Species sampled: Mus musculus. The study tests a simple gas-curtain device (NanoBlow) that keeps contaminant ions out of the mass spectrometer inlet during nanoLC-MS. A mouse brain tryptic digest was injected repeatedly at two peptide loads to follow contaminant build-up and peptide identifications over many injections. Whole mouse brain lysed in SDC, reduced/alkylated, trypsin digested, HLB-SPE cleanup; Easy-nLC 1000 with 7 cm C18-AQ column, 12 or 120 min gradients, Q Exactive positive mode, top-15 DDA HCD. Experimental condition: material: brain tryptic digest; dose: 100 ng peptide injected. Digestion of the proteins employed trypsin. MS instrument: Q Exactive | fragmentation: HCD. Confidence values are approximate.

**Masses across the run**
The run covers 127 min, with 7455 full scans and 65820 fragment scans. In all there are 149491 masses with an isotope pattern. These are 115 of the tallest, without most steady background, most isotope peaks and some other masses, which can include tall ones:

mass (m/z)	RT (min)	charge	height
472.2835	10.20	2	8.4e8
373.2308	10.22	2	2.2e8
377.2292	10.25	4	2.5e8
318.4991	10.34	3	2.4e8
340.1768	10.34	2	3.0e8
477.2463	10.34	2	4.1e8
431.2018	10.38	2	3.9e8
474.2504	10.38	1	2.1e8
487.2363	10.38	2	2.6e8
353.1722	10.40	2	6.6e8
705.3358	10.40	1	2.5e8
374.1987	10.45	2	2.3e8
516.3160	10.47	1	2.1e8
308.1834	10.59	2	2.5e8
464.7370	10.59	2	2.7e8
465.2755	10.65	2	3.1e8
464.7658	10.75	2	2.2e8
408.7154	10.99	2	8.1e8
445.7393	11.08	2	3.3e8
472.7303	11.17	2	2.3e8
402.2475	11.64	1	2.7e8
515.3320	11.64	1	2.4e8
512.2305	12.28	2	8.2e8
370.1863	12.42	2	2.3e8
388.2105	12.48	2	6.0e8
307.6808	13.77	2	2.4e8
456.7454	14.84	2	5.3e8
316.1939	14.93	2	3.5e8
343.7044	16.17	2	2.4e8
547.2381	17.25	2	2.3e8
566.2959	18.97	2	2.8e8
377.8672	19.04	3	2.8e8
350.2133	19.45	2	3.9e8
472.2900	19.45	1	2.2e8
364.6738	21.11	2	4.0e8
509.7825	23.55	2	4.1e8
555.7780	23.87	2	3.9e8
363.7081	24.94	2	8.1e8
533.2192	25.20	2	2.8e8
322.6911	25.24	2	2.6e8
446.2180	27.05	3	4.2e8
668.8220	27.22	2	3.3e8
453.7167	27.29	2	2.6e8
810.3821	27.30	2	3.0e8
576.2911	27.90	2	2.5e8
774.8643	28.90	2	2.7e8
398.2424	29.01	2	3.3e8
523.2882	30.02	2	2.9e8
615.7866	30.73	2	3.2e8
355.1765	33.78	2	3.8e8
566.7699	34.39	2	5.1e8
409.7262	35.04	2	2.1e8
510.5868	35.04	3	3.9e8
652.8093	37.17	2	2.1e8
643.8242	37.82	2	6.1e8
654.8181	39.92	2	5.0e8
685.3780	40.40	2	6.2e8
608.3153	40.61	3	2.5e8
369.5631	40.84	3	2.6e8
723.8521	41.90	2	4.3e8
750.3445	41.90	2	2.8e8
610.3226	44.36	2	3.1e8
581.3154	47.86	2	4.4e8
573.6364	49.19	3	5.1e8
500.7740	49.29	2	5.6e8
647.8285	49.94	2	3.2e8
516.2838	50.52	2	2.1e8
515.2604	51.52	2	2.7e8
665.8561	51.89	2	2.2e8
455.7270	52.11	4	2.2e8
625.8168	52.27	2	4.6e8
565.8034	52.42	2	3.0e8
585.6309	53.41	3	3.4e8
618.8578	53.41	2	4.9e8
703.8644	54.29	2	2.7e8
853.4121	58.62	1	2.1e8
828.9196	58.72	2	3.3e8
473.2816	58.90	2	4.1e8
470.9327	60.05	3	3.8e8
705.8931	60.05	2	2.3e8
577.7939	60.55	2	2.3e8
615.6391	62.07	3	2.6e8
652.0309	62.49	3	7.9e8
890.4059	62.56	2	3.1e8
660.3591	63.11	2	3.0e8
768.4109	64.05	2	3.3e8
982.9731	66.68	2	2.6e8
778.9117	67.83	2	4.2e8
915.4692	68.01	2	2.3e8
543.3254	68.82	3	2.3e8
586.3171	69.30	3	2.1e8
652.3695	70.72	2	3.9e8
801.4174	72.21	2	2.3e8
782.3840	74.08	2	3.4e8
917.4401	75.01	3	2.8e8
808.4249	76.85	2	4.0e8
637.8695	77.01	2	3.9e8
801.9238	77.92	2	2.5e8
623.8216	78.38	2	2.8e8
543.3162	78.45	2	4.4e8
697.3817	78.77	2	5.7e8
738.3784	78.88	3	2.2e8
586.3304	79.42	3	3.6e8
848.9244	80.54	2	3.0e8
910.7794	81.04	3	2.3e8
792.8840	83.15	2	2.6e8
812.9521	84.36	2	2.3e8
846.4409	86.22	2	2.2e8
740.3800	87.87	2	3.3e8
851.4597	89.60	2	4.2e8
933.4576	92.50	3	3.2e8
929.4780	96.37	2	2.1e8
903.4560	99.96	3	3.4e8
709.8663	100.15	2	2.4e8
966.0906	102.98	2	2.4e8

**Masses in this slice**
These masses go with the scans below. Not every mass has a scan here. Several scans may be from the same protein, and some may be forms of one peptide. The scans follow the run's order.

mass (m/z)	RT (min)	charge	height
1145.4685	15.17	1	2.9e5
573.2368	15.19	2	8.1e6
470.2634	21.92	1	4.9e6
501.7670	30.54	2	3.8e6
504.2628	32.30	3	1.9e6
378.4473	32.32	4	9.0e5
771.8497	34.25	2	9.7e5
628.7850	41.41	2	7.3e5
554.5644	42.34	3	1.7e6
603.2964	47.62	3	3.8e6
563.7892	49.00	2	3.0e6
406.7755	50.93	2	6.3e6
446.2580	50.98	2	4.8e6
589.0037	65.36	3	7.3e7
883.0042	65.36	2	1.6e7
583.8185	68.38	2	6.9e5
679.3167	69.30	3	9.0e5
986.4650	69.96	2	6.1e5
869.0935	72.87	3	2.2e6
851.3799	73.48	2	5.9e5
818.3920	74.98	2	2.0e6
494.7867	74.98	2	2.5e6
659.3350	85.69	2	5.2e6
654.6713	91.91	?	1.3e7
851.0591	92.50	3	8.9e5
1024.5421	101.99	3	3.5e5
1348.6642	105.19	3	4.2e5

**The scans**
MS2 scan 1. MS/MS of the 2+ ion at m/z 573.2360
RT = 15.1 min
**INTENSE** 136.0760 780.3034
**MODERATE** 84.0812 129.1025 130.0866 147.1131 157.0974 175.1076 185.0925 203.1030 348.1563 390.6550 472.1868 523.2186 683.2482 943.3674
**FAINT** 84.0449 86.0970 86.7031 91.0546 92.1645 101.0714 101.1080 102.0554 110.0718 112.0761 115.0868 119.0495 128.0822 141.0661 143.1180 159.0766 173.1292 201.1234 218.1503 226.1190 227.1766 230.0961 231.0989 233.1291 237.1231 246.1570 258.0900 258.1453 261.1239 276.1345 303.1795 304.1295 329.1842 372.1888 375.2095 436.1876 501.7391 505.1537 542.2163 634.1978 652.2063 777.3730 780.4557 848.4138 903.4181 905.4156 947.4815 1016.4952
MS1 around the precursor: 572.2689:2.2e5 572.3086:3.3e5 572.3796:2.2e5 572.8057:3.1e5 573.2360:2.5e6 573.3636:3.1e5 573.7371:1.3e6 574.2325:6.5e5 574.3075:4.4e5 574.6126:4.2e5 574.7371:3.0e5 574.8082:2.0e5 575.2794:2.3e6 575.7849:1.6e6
Identified fragments: 84.0449 E-H2O immonium, 84.0812 K-NH3 immonium, 101.1080 K immonium, 102.0554 E immonium, 129.1025 y1-H2O, 130.0866 y1-NH3, 136.0760 Y immonium, 147.1131 y1, 175.1076 a2, 185.0925 b2-H2O, 203.1030 b2, 230.0961 int(PC(cam)-CO), 233.1291 int(YP-CO), 258.0900 int(PC(cam)), 258.1453 y2-H2O, 261.1239 int(YP), 348.1563 b3-H2O, 390.6550 y6++, 436.1876 y3, 472.1868 y7++, 505.1537 int(PC(cam)SC(cam)), 523.2186 y4, 634.1978 int(PC(cam)SC(cam)E), 683.2482 y5, 780.3034 y6, 943.3674 y7
Peptide call: TTYPC(cam)SC(cam)EK
Estimated probability: 99%
Not ruled out: none found

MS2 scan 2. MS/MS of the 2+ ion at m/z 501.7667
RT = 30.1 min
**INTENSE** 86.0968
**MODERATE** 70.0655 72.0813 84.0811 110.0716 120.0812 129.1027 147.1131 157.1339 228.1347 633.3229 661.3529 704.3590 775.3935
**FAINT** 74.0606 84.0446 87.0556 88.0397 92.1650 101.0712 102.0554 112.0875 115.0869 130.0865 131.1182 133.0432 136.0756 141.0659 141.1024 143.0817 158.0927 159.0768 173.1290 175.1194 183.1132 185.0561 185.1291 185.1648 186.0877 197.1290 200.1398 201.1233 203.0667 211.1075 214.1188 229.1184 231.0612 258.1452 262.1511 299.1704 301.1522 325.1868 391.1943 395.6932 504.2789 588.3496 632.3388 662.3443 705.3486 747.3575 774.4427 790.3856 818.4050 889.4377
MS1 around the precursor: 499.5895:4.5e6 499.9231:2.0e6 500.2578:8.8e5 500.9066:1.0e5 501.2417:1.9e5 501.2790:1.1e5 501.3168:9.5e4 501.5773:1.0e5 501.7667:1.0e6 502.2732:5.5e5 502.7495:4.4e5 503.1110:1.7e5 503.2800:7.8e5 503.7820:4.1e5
Identified fragments: 84.0446 E-H2O immonium, 86.0968 L/I immonium, 87.0556 N immonium, 102.0554 E immonium, 112.0875 R-NH3 immonium, 115.0869 int(AA-CO), 143.0817 int(AA), 158.0927 y1-NH3, 175.1194 y1, 186.0877 int(NA), 200.1398 a2, 211.1075 b2-NH3, 228.1347 b2, 262.1511 y2, 299.1704 b3, 391.1943 y3, 504.2789 y4, 633.3229 y5, 704.3590 y6, 775.3935 y7, 889.4377 y8
Peptide call: INAAEIESR
Estimated probability: 99%
Not ruled out: none found

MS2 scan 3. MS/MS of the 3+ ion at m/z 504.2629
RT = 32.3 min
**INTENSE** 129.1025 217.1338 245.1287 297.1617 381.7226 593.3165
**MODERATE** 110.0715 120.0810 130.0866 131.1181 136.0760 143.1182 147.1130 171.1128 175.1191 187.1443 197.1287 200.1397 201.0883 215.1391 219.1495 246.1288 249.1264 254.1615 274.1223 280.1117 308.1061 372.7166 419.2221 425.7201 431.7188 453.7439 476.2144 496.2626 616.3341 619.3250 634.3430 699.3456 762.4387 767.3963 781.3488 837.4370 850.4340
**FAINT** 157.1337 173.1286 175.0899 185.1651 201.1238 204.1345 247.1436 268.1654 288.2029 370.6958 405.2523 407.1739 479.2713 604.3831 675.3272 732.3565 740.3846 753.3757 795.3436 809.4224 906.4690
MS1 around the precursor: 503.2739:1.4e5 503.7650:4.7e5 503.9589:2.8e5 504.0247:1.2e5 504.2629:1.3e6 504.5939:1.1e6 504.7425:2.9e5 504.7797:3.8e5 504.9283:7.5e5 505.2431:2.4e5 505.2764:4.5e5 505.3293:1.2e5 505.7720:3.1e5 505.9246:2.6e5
Identified fragments: 110.0715 H immonium, 120.0810 F immonium, 129.1025 y1-H2O, 130.0866 y1-NH3, 147.1130 y1, 246.1288 a2, 274.1223 b2, 381.7226 y6++, 407.1739 int(C(cam)FV), 476.2144 int(FVND), 479.2713 int(PRPQ), 496.2626 y8++, 616.3341 int(PRPQH), 619.3250 y10++, 699.3456 y11++, 762.4387 y6
Peptide call: IC(cam)FVNDPRPQHK
Estimated probability: 90%
Not ruled out: none found

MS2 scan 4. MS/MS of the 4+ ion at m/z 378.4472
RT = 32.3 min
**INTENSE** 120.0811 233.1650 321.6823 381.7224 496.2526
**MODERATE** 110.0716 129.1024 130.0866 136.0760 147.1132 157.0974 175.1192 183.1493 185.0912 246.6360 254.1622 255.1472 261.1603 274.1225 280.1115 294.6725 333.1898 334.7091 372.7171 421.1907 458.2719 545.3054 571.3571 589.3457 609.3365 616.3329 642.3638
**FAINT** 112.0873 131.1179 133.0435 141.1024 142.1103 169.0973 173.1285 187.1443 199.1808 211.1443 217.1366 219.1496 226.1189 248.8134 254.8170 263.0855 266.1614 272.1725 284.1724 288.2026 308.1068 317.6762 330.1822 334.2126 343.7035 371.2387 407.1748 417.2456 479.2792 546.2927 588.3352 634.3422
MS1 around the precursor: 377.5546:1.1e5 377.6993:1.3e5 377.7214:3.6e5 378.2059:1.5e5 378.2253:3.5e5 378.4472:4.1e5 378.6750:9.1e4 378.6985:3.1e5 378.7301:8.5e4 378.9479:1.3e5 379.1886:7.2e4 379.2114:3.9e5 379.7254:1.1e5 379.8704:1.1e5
Same neutral mass as scan 3, at another charge and at about the same time. The peaks in common include scan 3's b2, y1, y6++ and y8++.
Identified fragments: 110.0716 H immonium, 112.0873 R-NH3 immonium, 120.0811 F immonium, 129.1024 y1-H2O, 130.0866 y1-NH3, 133.0435 C(cam) immonium, 147.1132 y1, 226.1189 int(PQ), 254.1622 int(PR), 254.8170 y6+++, 255.1472 y4++, 266.1614 y2-H2O, 274.1225 b2, 280.1115 int(C(cam)F-CO), 284.1724 y2, 308.1068 int(C(cam)F), 381.7224 y6++, 407.1748 int(C(cam)FV), 421.1907 b3, 496.2526 y8++, 616.3329 int(PRPQH)
Peptide call: IC(cam)FVNDPRPQHK
Estimated probability: 99%
Not ruled out: none found

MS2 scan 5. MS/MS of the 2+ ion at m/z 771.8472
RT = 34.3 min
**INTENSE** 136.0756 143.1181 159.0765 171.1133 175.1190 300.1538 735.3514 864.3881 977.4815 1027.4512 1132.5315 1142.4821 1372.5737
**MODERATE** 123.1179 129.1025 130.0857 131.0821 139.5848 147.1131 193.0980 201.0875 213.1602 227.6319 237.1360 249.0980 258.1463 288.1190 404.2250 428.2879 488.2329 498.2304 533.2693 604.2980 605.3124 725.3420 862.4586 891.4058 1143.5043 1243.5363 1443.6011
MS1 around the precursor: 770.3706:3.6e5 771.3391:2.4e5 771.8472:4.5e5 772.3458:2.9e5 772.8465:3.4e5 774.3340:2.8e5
Identified fragments: 136.0756 Y immonium, 143.1181 a2, 171.1133 b2, 175.1190 y1, 201.0875 int(AE), 300.1538 b3, 404.2250 y3, 533.2693 y4, 604.2980 y5, 735.3514 y6, 864.3881 y7, 1027.4512 y8, 1142.4821 y9, 1243.5363 y10, 1372.5737 y11, 1443.6011 y12
Peptide call: VAETDYEMAETQR
Estimated probability: 99%
Not ruled out: none found

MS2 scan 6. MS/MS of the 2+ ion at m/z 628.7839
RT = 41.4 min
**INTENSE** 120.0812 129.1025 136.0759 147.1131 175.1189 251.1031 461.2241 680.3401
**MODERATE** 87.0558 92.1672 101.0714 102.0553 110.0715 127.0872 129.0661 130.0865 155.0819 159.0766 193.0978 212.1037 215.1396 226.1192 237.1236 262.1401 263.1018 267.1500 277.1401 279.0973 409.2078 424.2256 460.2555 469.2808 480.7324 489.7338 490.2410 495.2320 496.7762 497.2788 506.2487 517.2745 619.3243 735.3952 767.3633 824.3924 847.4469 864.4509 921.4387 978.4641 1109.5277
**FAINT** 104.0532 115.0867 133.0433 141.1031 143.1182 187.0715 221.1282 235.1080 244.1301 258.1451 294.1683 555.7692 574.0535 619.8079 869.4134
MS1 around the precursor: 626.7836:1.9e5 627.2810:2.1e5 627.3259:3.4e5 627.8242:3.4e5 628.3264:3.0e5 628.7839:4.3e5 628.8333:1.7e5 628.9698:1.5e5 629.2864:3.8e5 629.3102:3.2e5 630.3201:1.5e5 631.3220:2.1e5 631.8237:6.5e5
Identified fragments: 136.0759 Y immonium, 175.1189 y1, 212.1037 int(GPG), 251.1031 a2, 279.0973 b2, 460.2555 y4, 461.2241 y9++, 480.7324 y10-H2O++, 489.7338 y10++, 517.2745 y5, 680.3401 y6, 767.3633 y7, 824.3924 y8, 921.4387 y9, 978.4641 y10
Peptide call: DYGPGSYGGLDR
Estimated probability: 99%
Not ruled out: none found

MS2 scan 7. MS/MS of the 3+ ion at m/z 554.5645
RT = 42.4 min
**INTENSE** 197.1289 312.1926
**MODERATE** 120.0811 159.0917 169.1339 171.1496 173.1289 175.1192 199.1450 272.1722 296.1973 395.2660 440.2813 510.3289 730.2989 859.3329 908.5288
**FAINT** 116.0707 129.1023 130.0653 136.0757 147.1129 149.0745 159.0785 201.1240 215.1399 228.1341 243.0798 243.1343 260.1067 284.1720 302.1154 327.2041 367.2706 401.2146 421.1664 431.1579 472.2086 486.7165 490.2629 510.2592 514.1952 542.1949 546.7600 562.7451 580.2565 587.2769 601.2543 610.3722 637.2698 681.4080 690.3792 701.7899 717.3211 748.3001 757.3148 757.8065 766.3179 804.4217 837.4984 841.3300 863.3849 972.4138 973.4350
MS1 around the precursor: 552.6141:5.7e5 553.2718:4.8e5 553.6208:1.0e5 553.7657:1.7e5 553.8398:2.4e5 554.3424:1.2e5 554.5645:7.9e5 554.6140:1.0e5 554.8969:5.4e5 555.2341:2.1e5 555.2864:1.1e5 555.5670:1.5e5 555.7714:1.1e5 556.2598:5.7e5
Identified fragments: 159.0917 W immonium, 175.1192 y1, 243.0798 b2-NH3, 260.1067 b2, 421.1664 y6-H2O++, 472.2086 y3, 486.7165 y7++, 601.2543 y4, 637.2698 y9++, 701.7899 y10++, 730.2989 y5, 757.3148 y11-NH3++, 841.3300 y6-H2O, 859.3329 y6, 972.4138 y7
Peptide call: MQEDWIEEEC(cam)HR
Estimated probability: 99%
Not ruled out: none found

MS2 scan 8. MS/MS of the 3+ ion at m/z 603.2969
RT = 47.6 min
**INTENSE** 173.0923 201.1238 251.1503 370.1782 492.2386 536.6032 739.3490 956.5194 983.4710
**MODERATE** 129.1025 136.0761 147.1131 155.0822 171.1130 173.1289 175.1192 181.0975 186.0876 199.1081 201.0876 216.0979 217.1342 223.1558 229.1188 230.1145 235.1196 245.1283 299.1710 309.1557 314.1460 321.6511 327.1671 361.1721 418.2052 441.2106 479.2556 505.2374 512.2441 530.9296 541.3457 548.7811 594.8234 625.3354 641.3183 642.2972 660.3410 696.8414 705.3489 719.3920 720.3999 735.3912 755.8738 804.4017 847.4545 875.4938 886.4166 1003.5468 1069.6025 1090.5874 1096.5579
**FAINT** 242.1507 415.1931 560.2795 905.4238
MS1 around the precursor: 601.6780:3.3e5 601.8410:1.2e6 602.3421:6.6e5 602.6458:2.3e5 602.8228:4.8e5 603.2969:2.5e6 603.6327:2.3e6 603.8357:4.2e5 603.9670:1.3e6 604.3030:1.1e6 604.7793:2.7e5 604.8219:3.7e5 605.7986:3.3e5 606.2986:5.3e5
Identified fragments: 171.1130 int(PT-CO), 173.0923 a2, 175.1192 y1, 181.0975 int(PT-H2O), 186.0876 int(NA), 199.1081 int(PT), 201.0876 b2, 216.0979 int(SAG), 217.1342 int(PF-CO), 230.1145 int(TQ), 235.1196 int(PH), 245.1283 int(PF), 299.1710 int(NAL), 309.1557 int(PTQ-H2O), 314.1460 int(QNA), 321.6511 y6++, 327.1671 int(PTQ), 361.1721 y7-H2O++, 370.1782 y7++, 415.1931 int(TQNA), 418.2052 y4, 441.2106 int(PTQN), 492.2386 y9++, 505.2374 y5, 512.2441 int(PTQNA), 536.6032 y15+++, 548.7811 y10++, 625.3354 int(PTQNAL), 641.3183 y12++, 642.2972 y6, 696.8414 y13-NH3++, 705.3489 y13++, 739.3490 y7, 755.8738 y14++, 804.4017 y15++, 886.4166 y8, 983.4710 y9, 1096.5579 y10
Peptide call: AEPTQNALPFPHSAGDR
Estimated probability: 99%
Not ruled out: none found

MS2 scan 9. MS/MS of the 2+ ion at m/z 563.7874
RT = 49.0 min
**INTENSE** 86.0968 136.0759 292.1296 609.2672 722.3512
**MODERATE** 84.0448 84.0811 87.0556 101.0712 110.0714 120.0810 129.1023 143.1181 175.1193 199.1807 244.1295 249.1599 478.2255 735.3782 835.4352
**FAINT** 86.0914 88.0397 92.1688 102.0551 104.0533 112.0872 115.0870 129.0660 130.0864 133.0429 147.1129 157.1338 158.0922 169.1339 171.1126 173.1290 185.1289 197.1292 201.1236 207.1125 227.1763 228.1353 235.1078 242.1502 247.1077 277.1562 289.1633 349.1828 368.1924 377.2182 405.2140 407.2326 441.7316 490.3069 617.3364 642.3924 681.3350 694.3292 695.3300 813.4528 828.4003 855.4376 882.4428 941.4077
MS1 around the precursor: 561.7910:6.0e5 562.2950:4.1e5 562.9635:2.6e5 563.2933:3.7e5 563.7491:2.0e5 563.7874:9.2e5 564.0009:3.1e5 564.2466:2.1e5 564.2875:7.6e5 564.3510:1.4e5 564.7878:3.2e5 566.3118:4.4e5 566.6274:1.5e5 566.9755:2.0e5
Identified fragments: 84.0448 E-H2O immonium, 86.0968 L/I immonium, 101.0712 a2, 102.0551 E immonium, 104.0533 M immonium, 112.0872 R-NH3 immonium, 129.0660 b2, 136.0759 Y immonium, 158.0922 y1-NH3, 175.1193 y1, 199.1807 int(LL-CO), 207.1125 int(AY-CO), 227.1763 int(LL), 235.1078 int(AY), 249.1599 int(YL-CO), 277.1562 int(YL), 292.1296 b3, 349.1828 y3, 377.2182 a4, 405.2140 b4, 478.2255 y4, 609.2672 y5, 722.3512 y6, 835.4352 y7
Peptide call: GAYLLMESSR
Estimated probability: 99%
Not ruled out: none found

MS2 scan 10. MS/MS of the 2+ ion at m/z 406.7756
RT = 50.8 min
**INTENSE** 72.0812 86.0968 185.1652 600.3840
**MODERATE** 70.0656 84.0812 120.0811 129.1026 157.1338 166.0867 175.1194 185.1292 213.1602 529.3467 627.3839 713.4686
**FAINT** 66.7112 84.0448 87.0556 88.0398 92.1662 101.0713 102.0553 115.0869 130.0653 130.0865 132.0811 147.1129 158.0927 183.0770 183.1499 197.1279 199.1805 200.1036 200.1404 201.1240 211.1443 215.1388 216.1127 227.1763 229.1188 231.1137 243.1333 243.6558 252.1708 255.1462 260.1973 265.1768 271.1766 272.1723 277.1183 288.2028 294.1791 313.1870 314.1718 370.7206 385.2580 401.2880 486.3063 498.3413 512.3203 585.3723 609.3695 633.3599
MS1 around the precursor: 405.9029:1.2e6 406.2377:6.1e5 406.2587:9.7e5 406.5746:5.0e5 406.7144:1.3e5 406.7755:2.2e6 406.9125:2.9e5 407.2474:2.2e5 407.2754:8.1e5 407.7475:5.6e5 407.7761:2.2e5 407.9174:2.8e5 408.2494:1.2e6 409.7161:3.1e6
Identified fragments: 72.0812 V immonium, 84.0448 Q-NH3 immonium, 86.0968 L/I immonium, 101.0713 Q immonium, 157.1338 int(LA-CO), 158.0927 y1-NH3, 175.1194 y1, 185.1292 int(LA), 185.1652 a2, 199.1805 int(LL-CO), 200.1036 int(AQ), 213.1602 b2, 227.1763 int(LL), 265.1768 y4++, 271.1766 y2-NH3, 288.2028 y2, 313.1870 int(LAQ), 401.2880 y3, 512.3203 y4-NH3, 529.3467 y4, 600.3840 y5, 713.4686 y6
Peptide call: VLAQLLR
Estimated probability: 95%
Not ruled out: none found

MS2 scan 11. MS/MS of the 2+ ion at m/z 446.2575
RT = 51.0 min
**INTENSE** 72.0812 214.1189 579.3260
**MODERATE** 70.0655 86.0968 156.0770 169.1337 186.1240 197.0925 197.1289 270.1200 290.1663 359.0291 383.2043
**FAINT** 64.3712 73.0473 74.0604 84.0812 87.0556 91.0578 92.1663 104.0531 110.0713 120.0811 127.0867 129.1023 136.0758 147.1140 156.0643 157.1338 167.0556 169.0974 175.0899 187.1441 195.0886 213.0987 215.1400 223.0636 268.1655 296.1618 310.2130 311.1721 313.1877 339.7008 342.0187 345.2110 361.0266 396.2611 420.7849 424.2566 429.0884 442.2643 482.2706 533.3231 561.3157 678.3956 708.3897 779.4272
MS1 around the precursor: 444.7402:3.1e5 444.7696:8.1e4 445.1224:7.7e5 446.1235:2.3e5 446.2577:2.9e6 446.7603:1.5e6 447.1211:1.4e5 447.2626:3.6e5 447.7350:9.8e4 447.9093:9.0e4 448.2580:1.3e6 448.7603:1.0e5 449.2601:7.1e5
Identified fragments: 72.0812 V immonium, 86.0968 L/I immonium, 87.0556 N immonium, 136.0758 Y immonium, 186.1240 a2, 197.0925 b2-NH3, 214.1189 b2, 290.1663 y5++, 296.1618 b3-NH3, 313.1877 b3, 339.7008 y6++, 579.3260 y5, 678.3956 y6
Peptide call: VNVAGIYR
Estimated probability: 60%
Not ruled out: none found

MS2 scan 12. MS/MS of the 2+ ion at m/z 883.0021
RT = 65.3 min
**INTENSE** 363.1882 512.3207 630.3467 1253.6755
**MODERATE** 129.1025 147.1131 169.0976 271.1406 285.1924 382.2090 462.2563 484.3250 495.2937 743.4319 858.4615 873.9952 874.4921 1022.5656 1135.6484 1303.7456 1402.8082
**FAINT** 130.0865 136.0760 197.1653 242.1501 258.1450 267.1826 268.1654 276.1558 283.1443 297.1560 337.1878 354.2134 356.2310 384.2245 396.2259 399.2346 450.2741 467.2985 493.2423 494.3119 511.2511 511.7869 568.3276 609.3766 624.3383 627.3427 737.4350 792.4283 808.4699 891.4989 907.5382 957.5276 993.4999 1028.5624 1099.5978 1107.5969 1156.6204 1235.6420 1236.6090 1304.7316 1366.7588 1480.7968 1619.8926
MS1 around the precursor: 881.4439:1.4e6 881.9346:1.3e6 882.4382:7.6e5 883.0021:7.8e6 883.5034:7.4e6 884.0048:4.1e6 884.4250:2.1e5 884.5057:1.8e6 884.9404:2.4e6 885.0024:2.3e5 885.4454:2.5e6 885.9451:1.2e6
Identified fragments: 129.1025 y1-H2O, 130.0865 y1-NH3, 147.1131 y1, 169.0976 b2-NH3, 242.1501 int(AAV), 258.1450 y2-H2O, 267.1826 b3-H2O, 268.1654 b3-NH3, 271.1406 int(GVN), 276.1558 y2, 285.1924 b3, 297.1560 int(PGAA), 363.1882 y3, 382.2090 b4-NH3, 384.2245 int(GVNL), 396.2259 b9-NH3++, 399.2346 b4, 462.2563 y4, 484.3250 a5, 494.3119 b5-H2O, 495.2937 b5-NH3, 511.2511 int(PGAAVD), 511.7869 b11++, 512.3207 b5, 568.3276 b12++, 609.3766 b6, 627.3427 y13++, 630.3467 y6, 737.4350 b8, 743.4319 y7, 808.4699 b9, 858.4615 y8, 873.9952 precursor-H2O++, 874.4921 precursor-NH3++, 907.5382 b10, 957.5276 y9, 1022.5656 b11, 1028.5624 y10, 1099.5978 y11, 1135.6484 b12, 1156.6204 y12, 1253.6755 y13, 1303.7456 b14, 1366.7588 y14, 1402.8082 b15, 1480.7968 y15
Peptide call: KGVNLPGAAVDLPAVSEK
Estimated probability: 99%
Not ruled out: none found

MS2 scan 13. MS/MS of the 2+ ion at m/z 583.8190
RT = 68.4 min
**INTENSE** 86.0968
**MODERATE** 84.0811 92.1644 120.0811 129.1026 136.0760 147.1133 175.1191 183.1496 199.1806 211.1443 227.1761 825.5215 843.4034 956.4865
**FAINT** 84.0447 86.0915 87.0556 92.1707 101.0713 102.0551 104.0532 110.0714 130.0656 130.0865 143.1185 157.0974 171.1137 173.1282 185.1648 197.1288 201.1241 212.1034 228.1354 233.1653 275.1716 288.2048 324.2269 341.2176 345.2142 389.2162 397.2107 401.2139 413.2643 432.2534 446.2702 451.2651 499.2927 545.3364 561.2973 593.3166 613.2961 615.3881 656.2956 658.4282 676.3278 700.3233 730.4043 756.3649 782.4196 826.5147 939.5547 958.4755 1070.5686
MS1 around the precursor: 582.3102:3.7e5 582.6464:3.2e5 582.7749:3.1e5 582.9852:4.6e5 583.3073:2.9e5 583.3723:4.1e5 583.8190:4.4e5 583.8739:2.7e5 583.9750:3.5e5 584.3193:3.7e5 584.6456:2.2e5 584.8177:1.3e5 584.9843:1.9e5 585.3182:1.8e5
Identified fragments: 86.0968 L/I immonium, 104.0532 M immonium, 136.0760 Y immonium, 173.1282 int(LS-CO), 175.1191 y1, 183.1496 a2, 199.1806 int(LL-CO), 201.1241 int(LS), 211.1443 b2, 227.1761 int(LL), 324.2269 b3, 756.3649 y6, 843.4034 y7, 956.4865 y8
Peptide call: PLLSYSSLMR
Estimated probability: 99%
Not ruled out: none found

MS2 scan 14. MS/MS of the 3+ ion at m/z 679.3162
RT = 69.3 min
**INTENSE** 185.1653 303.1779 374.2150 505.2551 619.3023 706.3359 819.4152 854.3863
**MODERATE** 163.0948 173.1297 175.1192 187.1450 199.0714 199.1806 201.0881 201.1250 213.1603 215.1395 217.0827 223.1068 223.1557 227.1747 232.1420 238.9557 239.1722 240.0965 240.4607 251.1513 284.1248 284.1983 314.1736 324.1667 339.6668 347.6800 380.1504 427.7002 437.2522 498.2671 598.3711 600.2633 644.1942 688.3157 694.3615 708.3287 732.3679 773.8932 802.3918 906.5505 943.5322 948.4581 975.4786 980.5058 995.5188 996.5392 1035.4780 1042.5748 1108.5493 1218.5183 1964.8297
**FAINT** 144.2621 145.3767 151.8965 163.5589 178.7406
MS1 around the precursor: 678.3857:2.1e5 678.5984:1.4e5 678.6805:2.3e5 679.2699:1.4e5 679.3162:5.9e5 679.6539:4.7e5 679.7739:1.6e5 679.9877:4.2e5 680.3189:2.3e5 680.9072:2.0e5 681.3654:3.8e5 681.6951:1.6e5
Identified fragments: 173.1297 int(LS-CO), 175.1192 y1, 199.0714 int(SE-H2O), 201.1250 int(LS), 217.0827 int(SE), 223.1557 int(HL-CO), 232.1420 y2, 251.1513 int(HL), 303.1779 y3, 324.1667 b3, 347.6800 b6++, 374.2150 y4, 427.7002 b7++, 437.2522 b4, 505.2551 y5, 600.2633 b10-H2O++, 619.3023 y6, 688.3157 y7-H2O, 706.3359 y7, 802.3918 y8-NH3, 819.4152 y8, 854.3863 b7, 948.4581 y9
Peptide call: VSHLEQC(cam)FSELSNMAAGR
Estimated probability: 99%
Not ruled out: none found

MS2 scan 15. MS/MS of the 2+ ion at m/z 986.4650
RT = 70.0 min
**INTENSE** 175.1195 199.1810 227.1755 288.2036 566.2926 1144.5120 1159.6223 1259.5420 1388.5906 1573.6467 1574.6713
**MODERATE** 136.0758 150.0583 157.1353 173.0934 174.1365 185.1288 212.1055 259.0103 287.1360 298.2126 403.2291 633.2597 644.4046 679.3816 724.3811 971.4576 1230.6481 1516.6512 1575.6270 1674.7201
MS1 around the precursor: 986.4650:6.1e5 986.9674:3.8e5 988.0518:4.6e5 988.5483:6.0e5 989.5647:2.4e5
Identified fragments: 136.0758 Y immonium, 157.1353 int(LA-CO), 173.0934 int(AT), 175.1195 y1, 185.1288 int(LA), 199.1810 a2, 227.1755 b2, 287.1360 int(TGQ), 288.2036 y2, 298.2126 b3, 403.2291 y3, 566.2926 y4, 679.3816 y5, 1144.5120 y9, 1259.5420 y10, 1388.5906 y11, 1516.6512 y12, 1573.6467 y13, 1674.7201 y14
Peptide call: LLATGQEDSSC(cam)MLYDIR
Estimated probability: 99%
Not ruled out: none found

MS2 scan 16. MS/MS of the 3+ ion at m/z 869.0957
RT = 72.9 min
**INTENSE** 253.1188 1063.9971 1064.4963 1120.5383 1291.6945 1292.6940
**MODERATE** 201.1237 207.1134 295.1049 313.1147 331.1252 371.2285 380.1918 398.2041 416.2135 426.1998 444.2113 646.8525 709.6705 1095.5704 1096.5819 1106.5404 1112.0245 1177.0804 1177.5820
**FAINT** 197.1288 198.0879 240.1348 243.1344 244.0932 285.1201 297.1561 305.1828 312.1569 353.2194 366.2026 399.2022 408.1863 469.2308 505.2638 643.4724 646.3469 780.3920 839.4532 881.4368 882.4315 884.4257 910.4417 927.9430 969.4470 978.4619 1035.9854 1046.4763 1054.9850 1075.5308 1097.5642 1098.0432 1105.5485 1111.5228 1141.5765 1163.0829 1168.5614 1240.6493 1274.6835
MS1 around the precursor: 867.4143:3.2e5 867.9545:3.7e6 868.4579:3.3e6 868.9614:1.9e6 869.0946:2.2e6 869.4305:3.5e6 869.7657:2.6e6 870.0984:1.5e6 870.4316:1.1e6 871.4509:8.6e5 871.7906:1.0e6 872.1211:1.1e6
Identified fragments: 253.1188 y2, 353.2194 b3-H2O, 366.2026 y3, 371.2285 b3, 469.2308 int(IEPE), 839.4532 b7, 884.4257 b17++, 927.9430 b18++, 978.4619 b19++, 1054.9850 b21-H2O++, 1063.9971 b21++, 1064.4963 b21++ M+1, 1112.0245 b22-NH3++, 1120.5383 b22++, 1141.5765 b11, 1168.5614 b23-NH3++, 1177.0804 b23++, 1177.5820 b23++ M+1, 1240.6493 b12
Peptide call: KIEPELEGSSAVTSHDSSTNGLISF
Estimated probability: 90%
Not ruled out: none found

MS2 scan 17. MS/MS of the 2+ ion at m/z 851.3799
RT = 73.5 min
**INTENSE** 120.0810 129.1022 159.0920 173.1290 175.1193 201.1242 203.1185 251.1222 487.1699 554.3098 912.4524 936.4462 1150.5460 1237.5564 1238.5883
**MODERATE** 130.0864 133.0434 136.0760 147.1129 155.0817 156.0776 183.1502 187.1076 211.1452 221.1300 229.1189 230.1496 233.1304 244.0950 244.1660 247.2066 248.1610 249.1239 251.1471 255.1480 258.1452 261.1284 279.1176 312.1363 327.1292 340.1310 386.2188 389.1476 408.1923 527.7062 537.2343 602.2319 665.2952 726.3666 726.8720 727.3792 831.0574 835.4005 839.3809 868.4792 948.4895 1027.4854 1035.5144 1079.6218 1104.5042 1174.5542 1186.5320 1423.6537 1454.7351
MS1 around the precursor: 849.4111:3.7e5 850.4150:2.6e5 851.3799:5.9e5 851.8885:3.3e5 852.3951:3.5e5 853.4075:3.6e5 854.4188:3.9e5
Identified fragments: 120.0810 F immonium, 129.1022 y1-H2O, 130.0864 y1-NH3, 133.0434 C(cam) immonium, 147.1129 y1, 159.0920 W immonium, 230.1496 y2-H2O, 248.1610 y2, 251.1222 a2, 258.1452 int(VTG), 279.1176 b2, 389.1476 int(WSD), 408.1923 y3, 537.2343 y4, 665.2952 y5, 835.4005 y7, 936.4462 y8, 1035.5144 y9, 1150.5460 y10, 1423.6537 y12
Peptide call: FMWSDVTGLQEC(cam)TK
Estimated probability: 90%
Not ruled out: none found

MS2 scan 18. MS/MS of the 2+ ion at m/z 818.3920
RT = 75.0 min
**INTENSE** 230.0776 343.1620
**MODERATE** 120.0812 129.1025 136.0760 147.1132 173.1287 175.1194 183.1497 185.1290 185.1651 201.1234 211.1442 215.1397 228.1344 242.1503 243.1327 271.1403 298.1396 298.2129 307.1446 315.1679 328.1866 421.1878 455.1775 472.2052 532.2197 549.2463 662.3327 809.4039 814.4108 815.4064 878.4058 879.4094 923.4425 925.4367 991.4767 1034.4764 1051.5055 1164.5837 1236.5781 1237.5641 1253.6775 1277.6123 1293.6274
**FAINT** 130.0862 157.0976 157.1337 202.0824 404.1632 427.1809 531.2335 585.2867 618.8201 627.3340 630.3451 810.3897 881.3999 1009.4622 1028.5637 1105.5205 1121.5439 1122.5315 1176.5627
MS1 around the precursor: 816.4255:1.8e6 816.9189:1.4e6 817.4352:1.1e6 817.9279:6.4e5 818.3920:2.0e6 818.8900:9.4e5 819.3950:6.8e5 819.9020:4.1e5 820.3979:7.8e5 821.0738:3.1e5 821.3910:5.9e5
Identified fragments: 120.0812 F immonium, 129.1025 y1-H2O, 130.0862 y1-NH3, 147.1132 y1, 202.0824 a2, 215.1397 int(LE-CO), 228.1344 int(NL), 230.0776 b2, 242.1503 int(LQ), 243.1327 int(LE), 307.1446 y2, 315.1679 a3, 343.1620 b3, 404.1632 y3-NH3, 421.1878 y3, 455.1775 b4-NH3, 472.2052 b4, 531.2335 y4-H2O, 532.2197 y4-NH3, 549.2463 y4, 585.2867 b5, 662.3327 y5, 809.4039 y6, 923.4425 y7, 1034.4764 y8-NH3, 1051.5055 y8, 1164.5837 y9, 1293.6274 y10
Peptide call: DNLELQNFLQNC(cam)K
Estimated probability: 99%
Not ruled out: none found
Likely also present: GVNLPGAAVDLPAVSEK (2+), giving 157.0976 b2, 271.1403 b3, 630.3451 y6, 1028.5637 y10, 1253.6775 y13

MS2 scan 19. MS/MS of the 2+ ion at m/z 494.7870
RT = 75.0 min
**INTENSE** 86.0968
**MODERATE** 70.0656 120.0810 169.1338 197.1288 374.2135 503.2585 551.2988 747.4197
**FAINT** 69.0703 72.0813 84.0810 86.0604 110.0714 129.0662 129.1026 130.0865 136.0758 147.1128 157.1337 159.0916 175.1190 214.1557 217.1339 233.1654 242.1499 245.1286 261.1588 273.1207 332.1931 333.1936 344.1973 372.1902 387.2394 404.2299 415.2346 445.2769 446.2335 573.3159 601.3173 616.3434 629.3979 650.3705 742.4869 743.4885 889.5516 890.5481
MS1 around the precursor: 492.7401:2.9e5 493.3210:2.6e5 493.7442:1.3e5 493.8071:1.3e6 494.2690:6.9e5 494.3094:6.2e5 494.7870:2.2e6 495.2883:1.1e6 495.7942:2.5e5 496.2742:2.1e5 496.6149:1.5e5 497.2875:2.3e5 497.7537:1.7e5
Identified fragments: 70.0656 P immonium, 72.0813 V immonium, 84.0810 K-NH3 immonium, 86.0968 L/I immonium, 120.0810 F immonium, 129.0662 b2, 129.1026 y1-H2O, 130.0865 y1-NH3, 147.1128 y1, 159.0916 W immonium, 169.1338 int(PV-CO), 197.1288 int(PV), 214.1557 a3, 242.1499 b3, 333.1936 y2, 344.1973 int(PVF), 374.2135 y6++, 404.2299 y3, 415.2346 int(PVFA), 551.2988 y4, 601.3173 int(PVFAW), 650.3705 y5, 747.4197 y6
Peptide call: AGIPVFAWK
Estimated probability: 99%
Not ruled out: none found

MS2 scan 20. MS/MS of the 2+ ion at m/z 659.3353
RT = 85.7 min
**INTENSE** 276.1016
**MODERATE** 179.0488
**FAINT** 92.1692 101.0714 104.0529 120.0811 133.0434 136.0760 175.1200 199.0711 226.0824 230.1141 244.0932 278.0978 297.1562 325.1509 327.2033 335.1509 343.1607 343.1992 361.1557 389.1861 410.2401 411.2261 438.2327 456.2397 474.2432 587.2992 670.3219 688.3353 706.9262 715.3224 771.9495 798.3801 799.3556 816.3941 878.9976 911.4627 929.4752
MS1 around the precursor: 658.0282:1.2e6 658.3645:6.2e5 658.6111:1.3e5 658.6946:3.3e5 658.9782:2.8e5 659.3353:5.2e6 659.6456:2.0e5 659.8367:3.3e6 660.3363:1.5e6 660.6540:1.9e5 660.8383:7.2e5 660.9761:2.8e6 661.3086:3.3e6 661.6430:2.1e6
Identified fragments: 101.0714 Q immonium, 104.0529 M immonium, 276.1016 b2, 343.1607 int(IND), 389.1861 b3, 456.2397 y8-H2O++, 911.4627 y8-H2O, 929.4752 y8
Peptide call: M(ox)QINDAKQPEK
Estimated probability: 60%
Not ruled out: none found

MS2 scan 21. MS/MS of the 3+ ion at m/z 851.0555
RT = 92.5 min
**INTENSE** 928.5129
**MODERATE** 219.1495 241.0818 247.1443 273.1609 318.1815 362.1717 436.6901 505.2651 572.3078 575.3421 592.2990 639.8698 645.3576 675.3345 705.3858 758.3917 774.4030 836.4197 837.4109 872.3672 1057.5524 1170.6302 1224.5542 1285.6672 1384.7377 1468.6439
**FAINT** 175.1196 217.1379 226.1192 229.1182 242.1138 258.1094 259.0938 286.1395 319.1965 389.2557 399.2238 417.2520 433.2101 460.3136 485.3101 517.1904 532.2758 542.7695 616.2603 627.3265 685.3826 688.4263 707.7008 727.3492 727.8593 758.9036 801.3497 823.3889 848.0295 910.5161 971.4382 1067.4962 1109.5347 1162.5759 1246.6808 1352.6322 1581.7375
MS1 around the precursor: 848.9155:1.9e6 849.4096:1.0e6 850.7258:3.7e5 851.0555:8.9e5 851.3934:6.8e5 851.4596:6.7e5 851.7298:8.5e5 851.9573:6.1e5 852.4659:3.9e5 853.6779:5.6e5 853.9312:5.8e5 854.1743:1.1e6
Identified fragments: 258.1094 b2, 286.1395 int(DVA), 319.1965 y3, 399.2238 int(AVLD), 505.2651 y5, 517.1904 b5, 592.2990 y6, 616.2603 b6, 705.3858 y7, 801.3497 b8, 836.4197 y8, 872.3672 b9, 971.4382 b10, 1067.4962 b11-NH3, 1109.5347 y10, 1224.5542 y11, 1352.6322 y13
Peptide call: (cam)-AEGSDVANAVLDGADC(cam)IMLSGETAK
Estimated probability: 60%
Not ruled out: AE(cam)GSDVANAVLDGADC(cam)IMLSGETAK (5%)
Localization is not certain.

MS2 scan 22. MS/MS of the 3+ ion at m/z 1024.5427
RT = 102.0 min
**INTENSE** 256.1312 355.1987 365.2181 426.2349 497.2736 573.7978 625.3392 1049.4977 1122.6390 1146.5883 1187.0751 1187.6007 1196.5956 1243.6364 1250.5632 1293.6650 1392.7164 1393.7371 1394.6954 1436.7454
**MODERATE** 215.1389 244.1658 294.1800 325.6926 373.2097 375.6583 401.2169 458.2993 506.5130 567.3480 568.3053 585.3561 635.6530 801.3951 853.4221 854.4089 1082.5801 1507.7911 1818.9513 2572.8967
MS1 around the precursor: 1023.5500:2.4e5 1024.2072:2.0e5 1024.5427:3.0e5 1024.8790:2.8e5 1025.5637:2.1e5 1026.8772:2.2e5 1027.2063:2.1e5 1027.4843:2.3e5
Identified fragments: none made
Peptide call: no peptide assigned

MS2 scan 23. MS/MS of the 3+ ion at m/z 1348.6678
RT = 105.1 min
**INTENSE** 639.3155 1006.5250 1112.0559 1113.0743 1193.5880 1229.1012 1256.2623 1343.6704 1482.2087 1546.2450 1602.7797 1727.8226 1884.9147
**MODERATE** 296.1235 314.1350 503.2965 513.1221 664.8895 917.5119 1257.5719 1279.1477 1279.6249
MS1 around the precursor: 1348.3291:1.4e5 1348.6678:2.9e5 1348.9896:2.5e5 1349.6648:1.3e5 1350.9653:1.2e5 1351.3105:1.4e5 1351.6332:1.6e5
Identified fragments: 296.1235 int(PSE-H2O), 314.1350 int(PSE), 503.2965 y4, 917.5119 y8, 1112.0559 y20++, 1193.5880 y21++, 1229.1012 y22++, 1482.2087 y26++, 1546.2450 y27++, 1602.7797 y28++, 1727.8226 y30++, 1884.9147 b33++
Peptide call: LYPSESYLQN(deam)YEVAYPDC(cam)SPVHLISEASLVDLNTR
Estimated probability: 70%
Not ruled out: none found

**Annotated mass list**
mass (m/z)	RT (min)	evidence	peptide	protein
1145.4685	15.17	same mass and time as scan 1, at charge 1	TTYPC(cam)SC(cam)EK	Cd82
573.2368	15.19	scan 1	TTYPC(cam)SC(cam)EK	Cd82
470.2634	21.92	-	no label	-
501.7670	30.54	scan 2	INAAEIESR	Ptpn11
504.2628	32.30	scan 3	IC(cam)FVNDPRPQHK	Blmh
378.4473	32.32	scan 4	IC(cam)FVNDPRPQHK	Blmh
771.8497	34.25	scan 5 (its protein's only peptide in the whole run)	VAETDYEMAETQR	Nf1 (rests on one peptide)
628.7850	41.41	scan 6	DYGPGSYGGLDR	Znf326
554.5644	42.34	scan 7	MQEDWIEEEC(cam)HR	Snph
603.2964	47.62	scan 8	AEPTQNALPFPHSAGDR	Homer1
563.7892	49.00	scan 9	GAYLLMESSR	Mgll
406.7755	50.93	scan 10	VLAQLLR	Pcsk1n
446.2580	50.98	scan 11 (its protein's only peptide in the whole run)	VNVAGIYR (uncertain)	Mcm4, if the peptide is right (rests on one peptide)
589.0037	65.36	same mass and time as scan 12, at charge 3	KGVNLPGAAVDLPAVSEK	Pkm
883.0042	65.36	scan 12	KGVNLPGAAVDLPAVSEK	Pkm
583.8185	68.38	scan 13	PLLSYSSLMR	Cacna1e
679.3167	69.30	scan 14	VSHLEQC(cam)FSELSNMAAGR	Sptb
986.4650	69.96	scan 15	LLATGQEDSSC(cam)MLYDIR	Wdr47
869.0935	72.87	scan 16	KIEPELEGSSAVTSHDSSTNGLISF	Gpi
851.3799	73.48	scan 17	FMWSDVTGLQEC(cam)TK	Tecpr1
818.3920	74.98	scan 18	DNLELQNFLQNC(cam)K	Sptb
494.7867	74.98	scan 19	AGIPVFAWK	Ahcy
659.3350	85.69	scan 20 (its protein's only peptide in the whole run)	M(ox)QINDAKQPEK (uncertain)	Mphosph10, if the peptide is right (rests on one peptide)
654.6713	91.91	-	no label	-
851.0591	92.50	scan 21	(cam)-AEGSDVANAVLDGADC(cam)IMLSGETAK (uncertain)	Pkm, if the peptide is right
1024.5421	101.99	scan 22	no label	-
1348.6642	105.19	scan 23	LYPSESYLQN(deam)YEVAYPDC(cam)SPVHLISEASLVDLNTR (uncertain)	Mtarc2, if the peptide is right

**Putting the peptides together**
- Scans 14 and 18: 2 peptides of Spectrin beta chain, erythrocytic (Sptb, P15508). These scans cover residues 604-621 and 1264-1276 of its 2128 residues.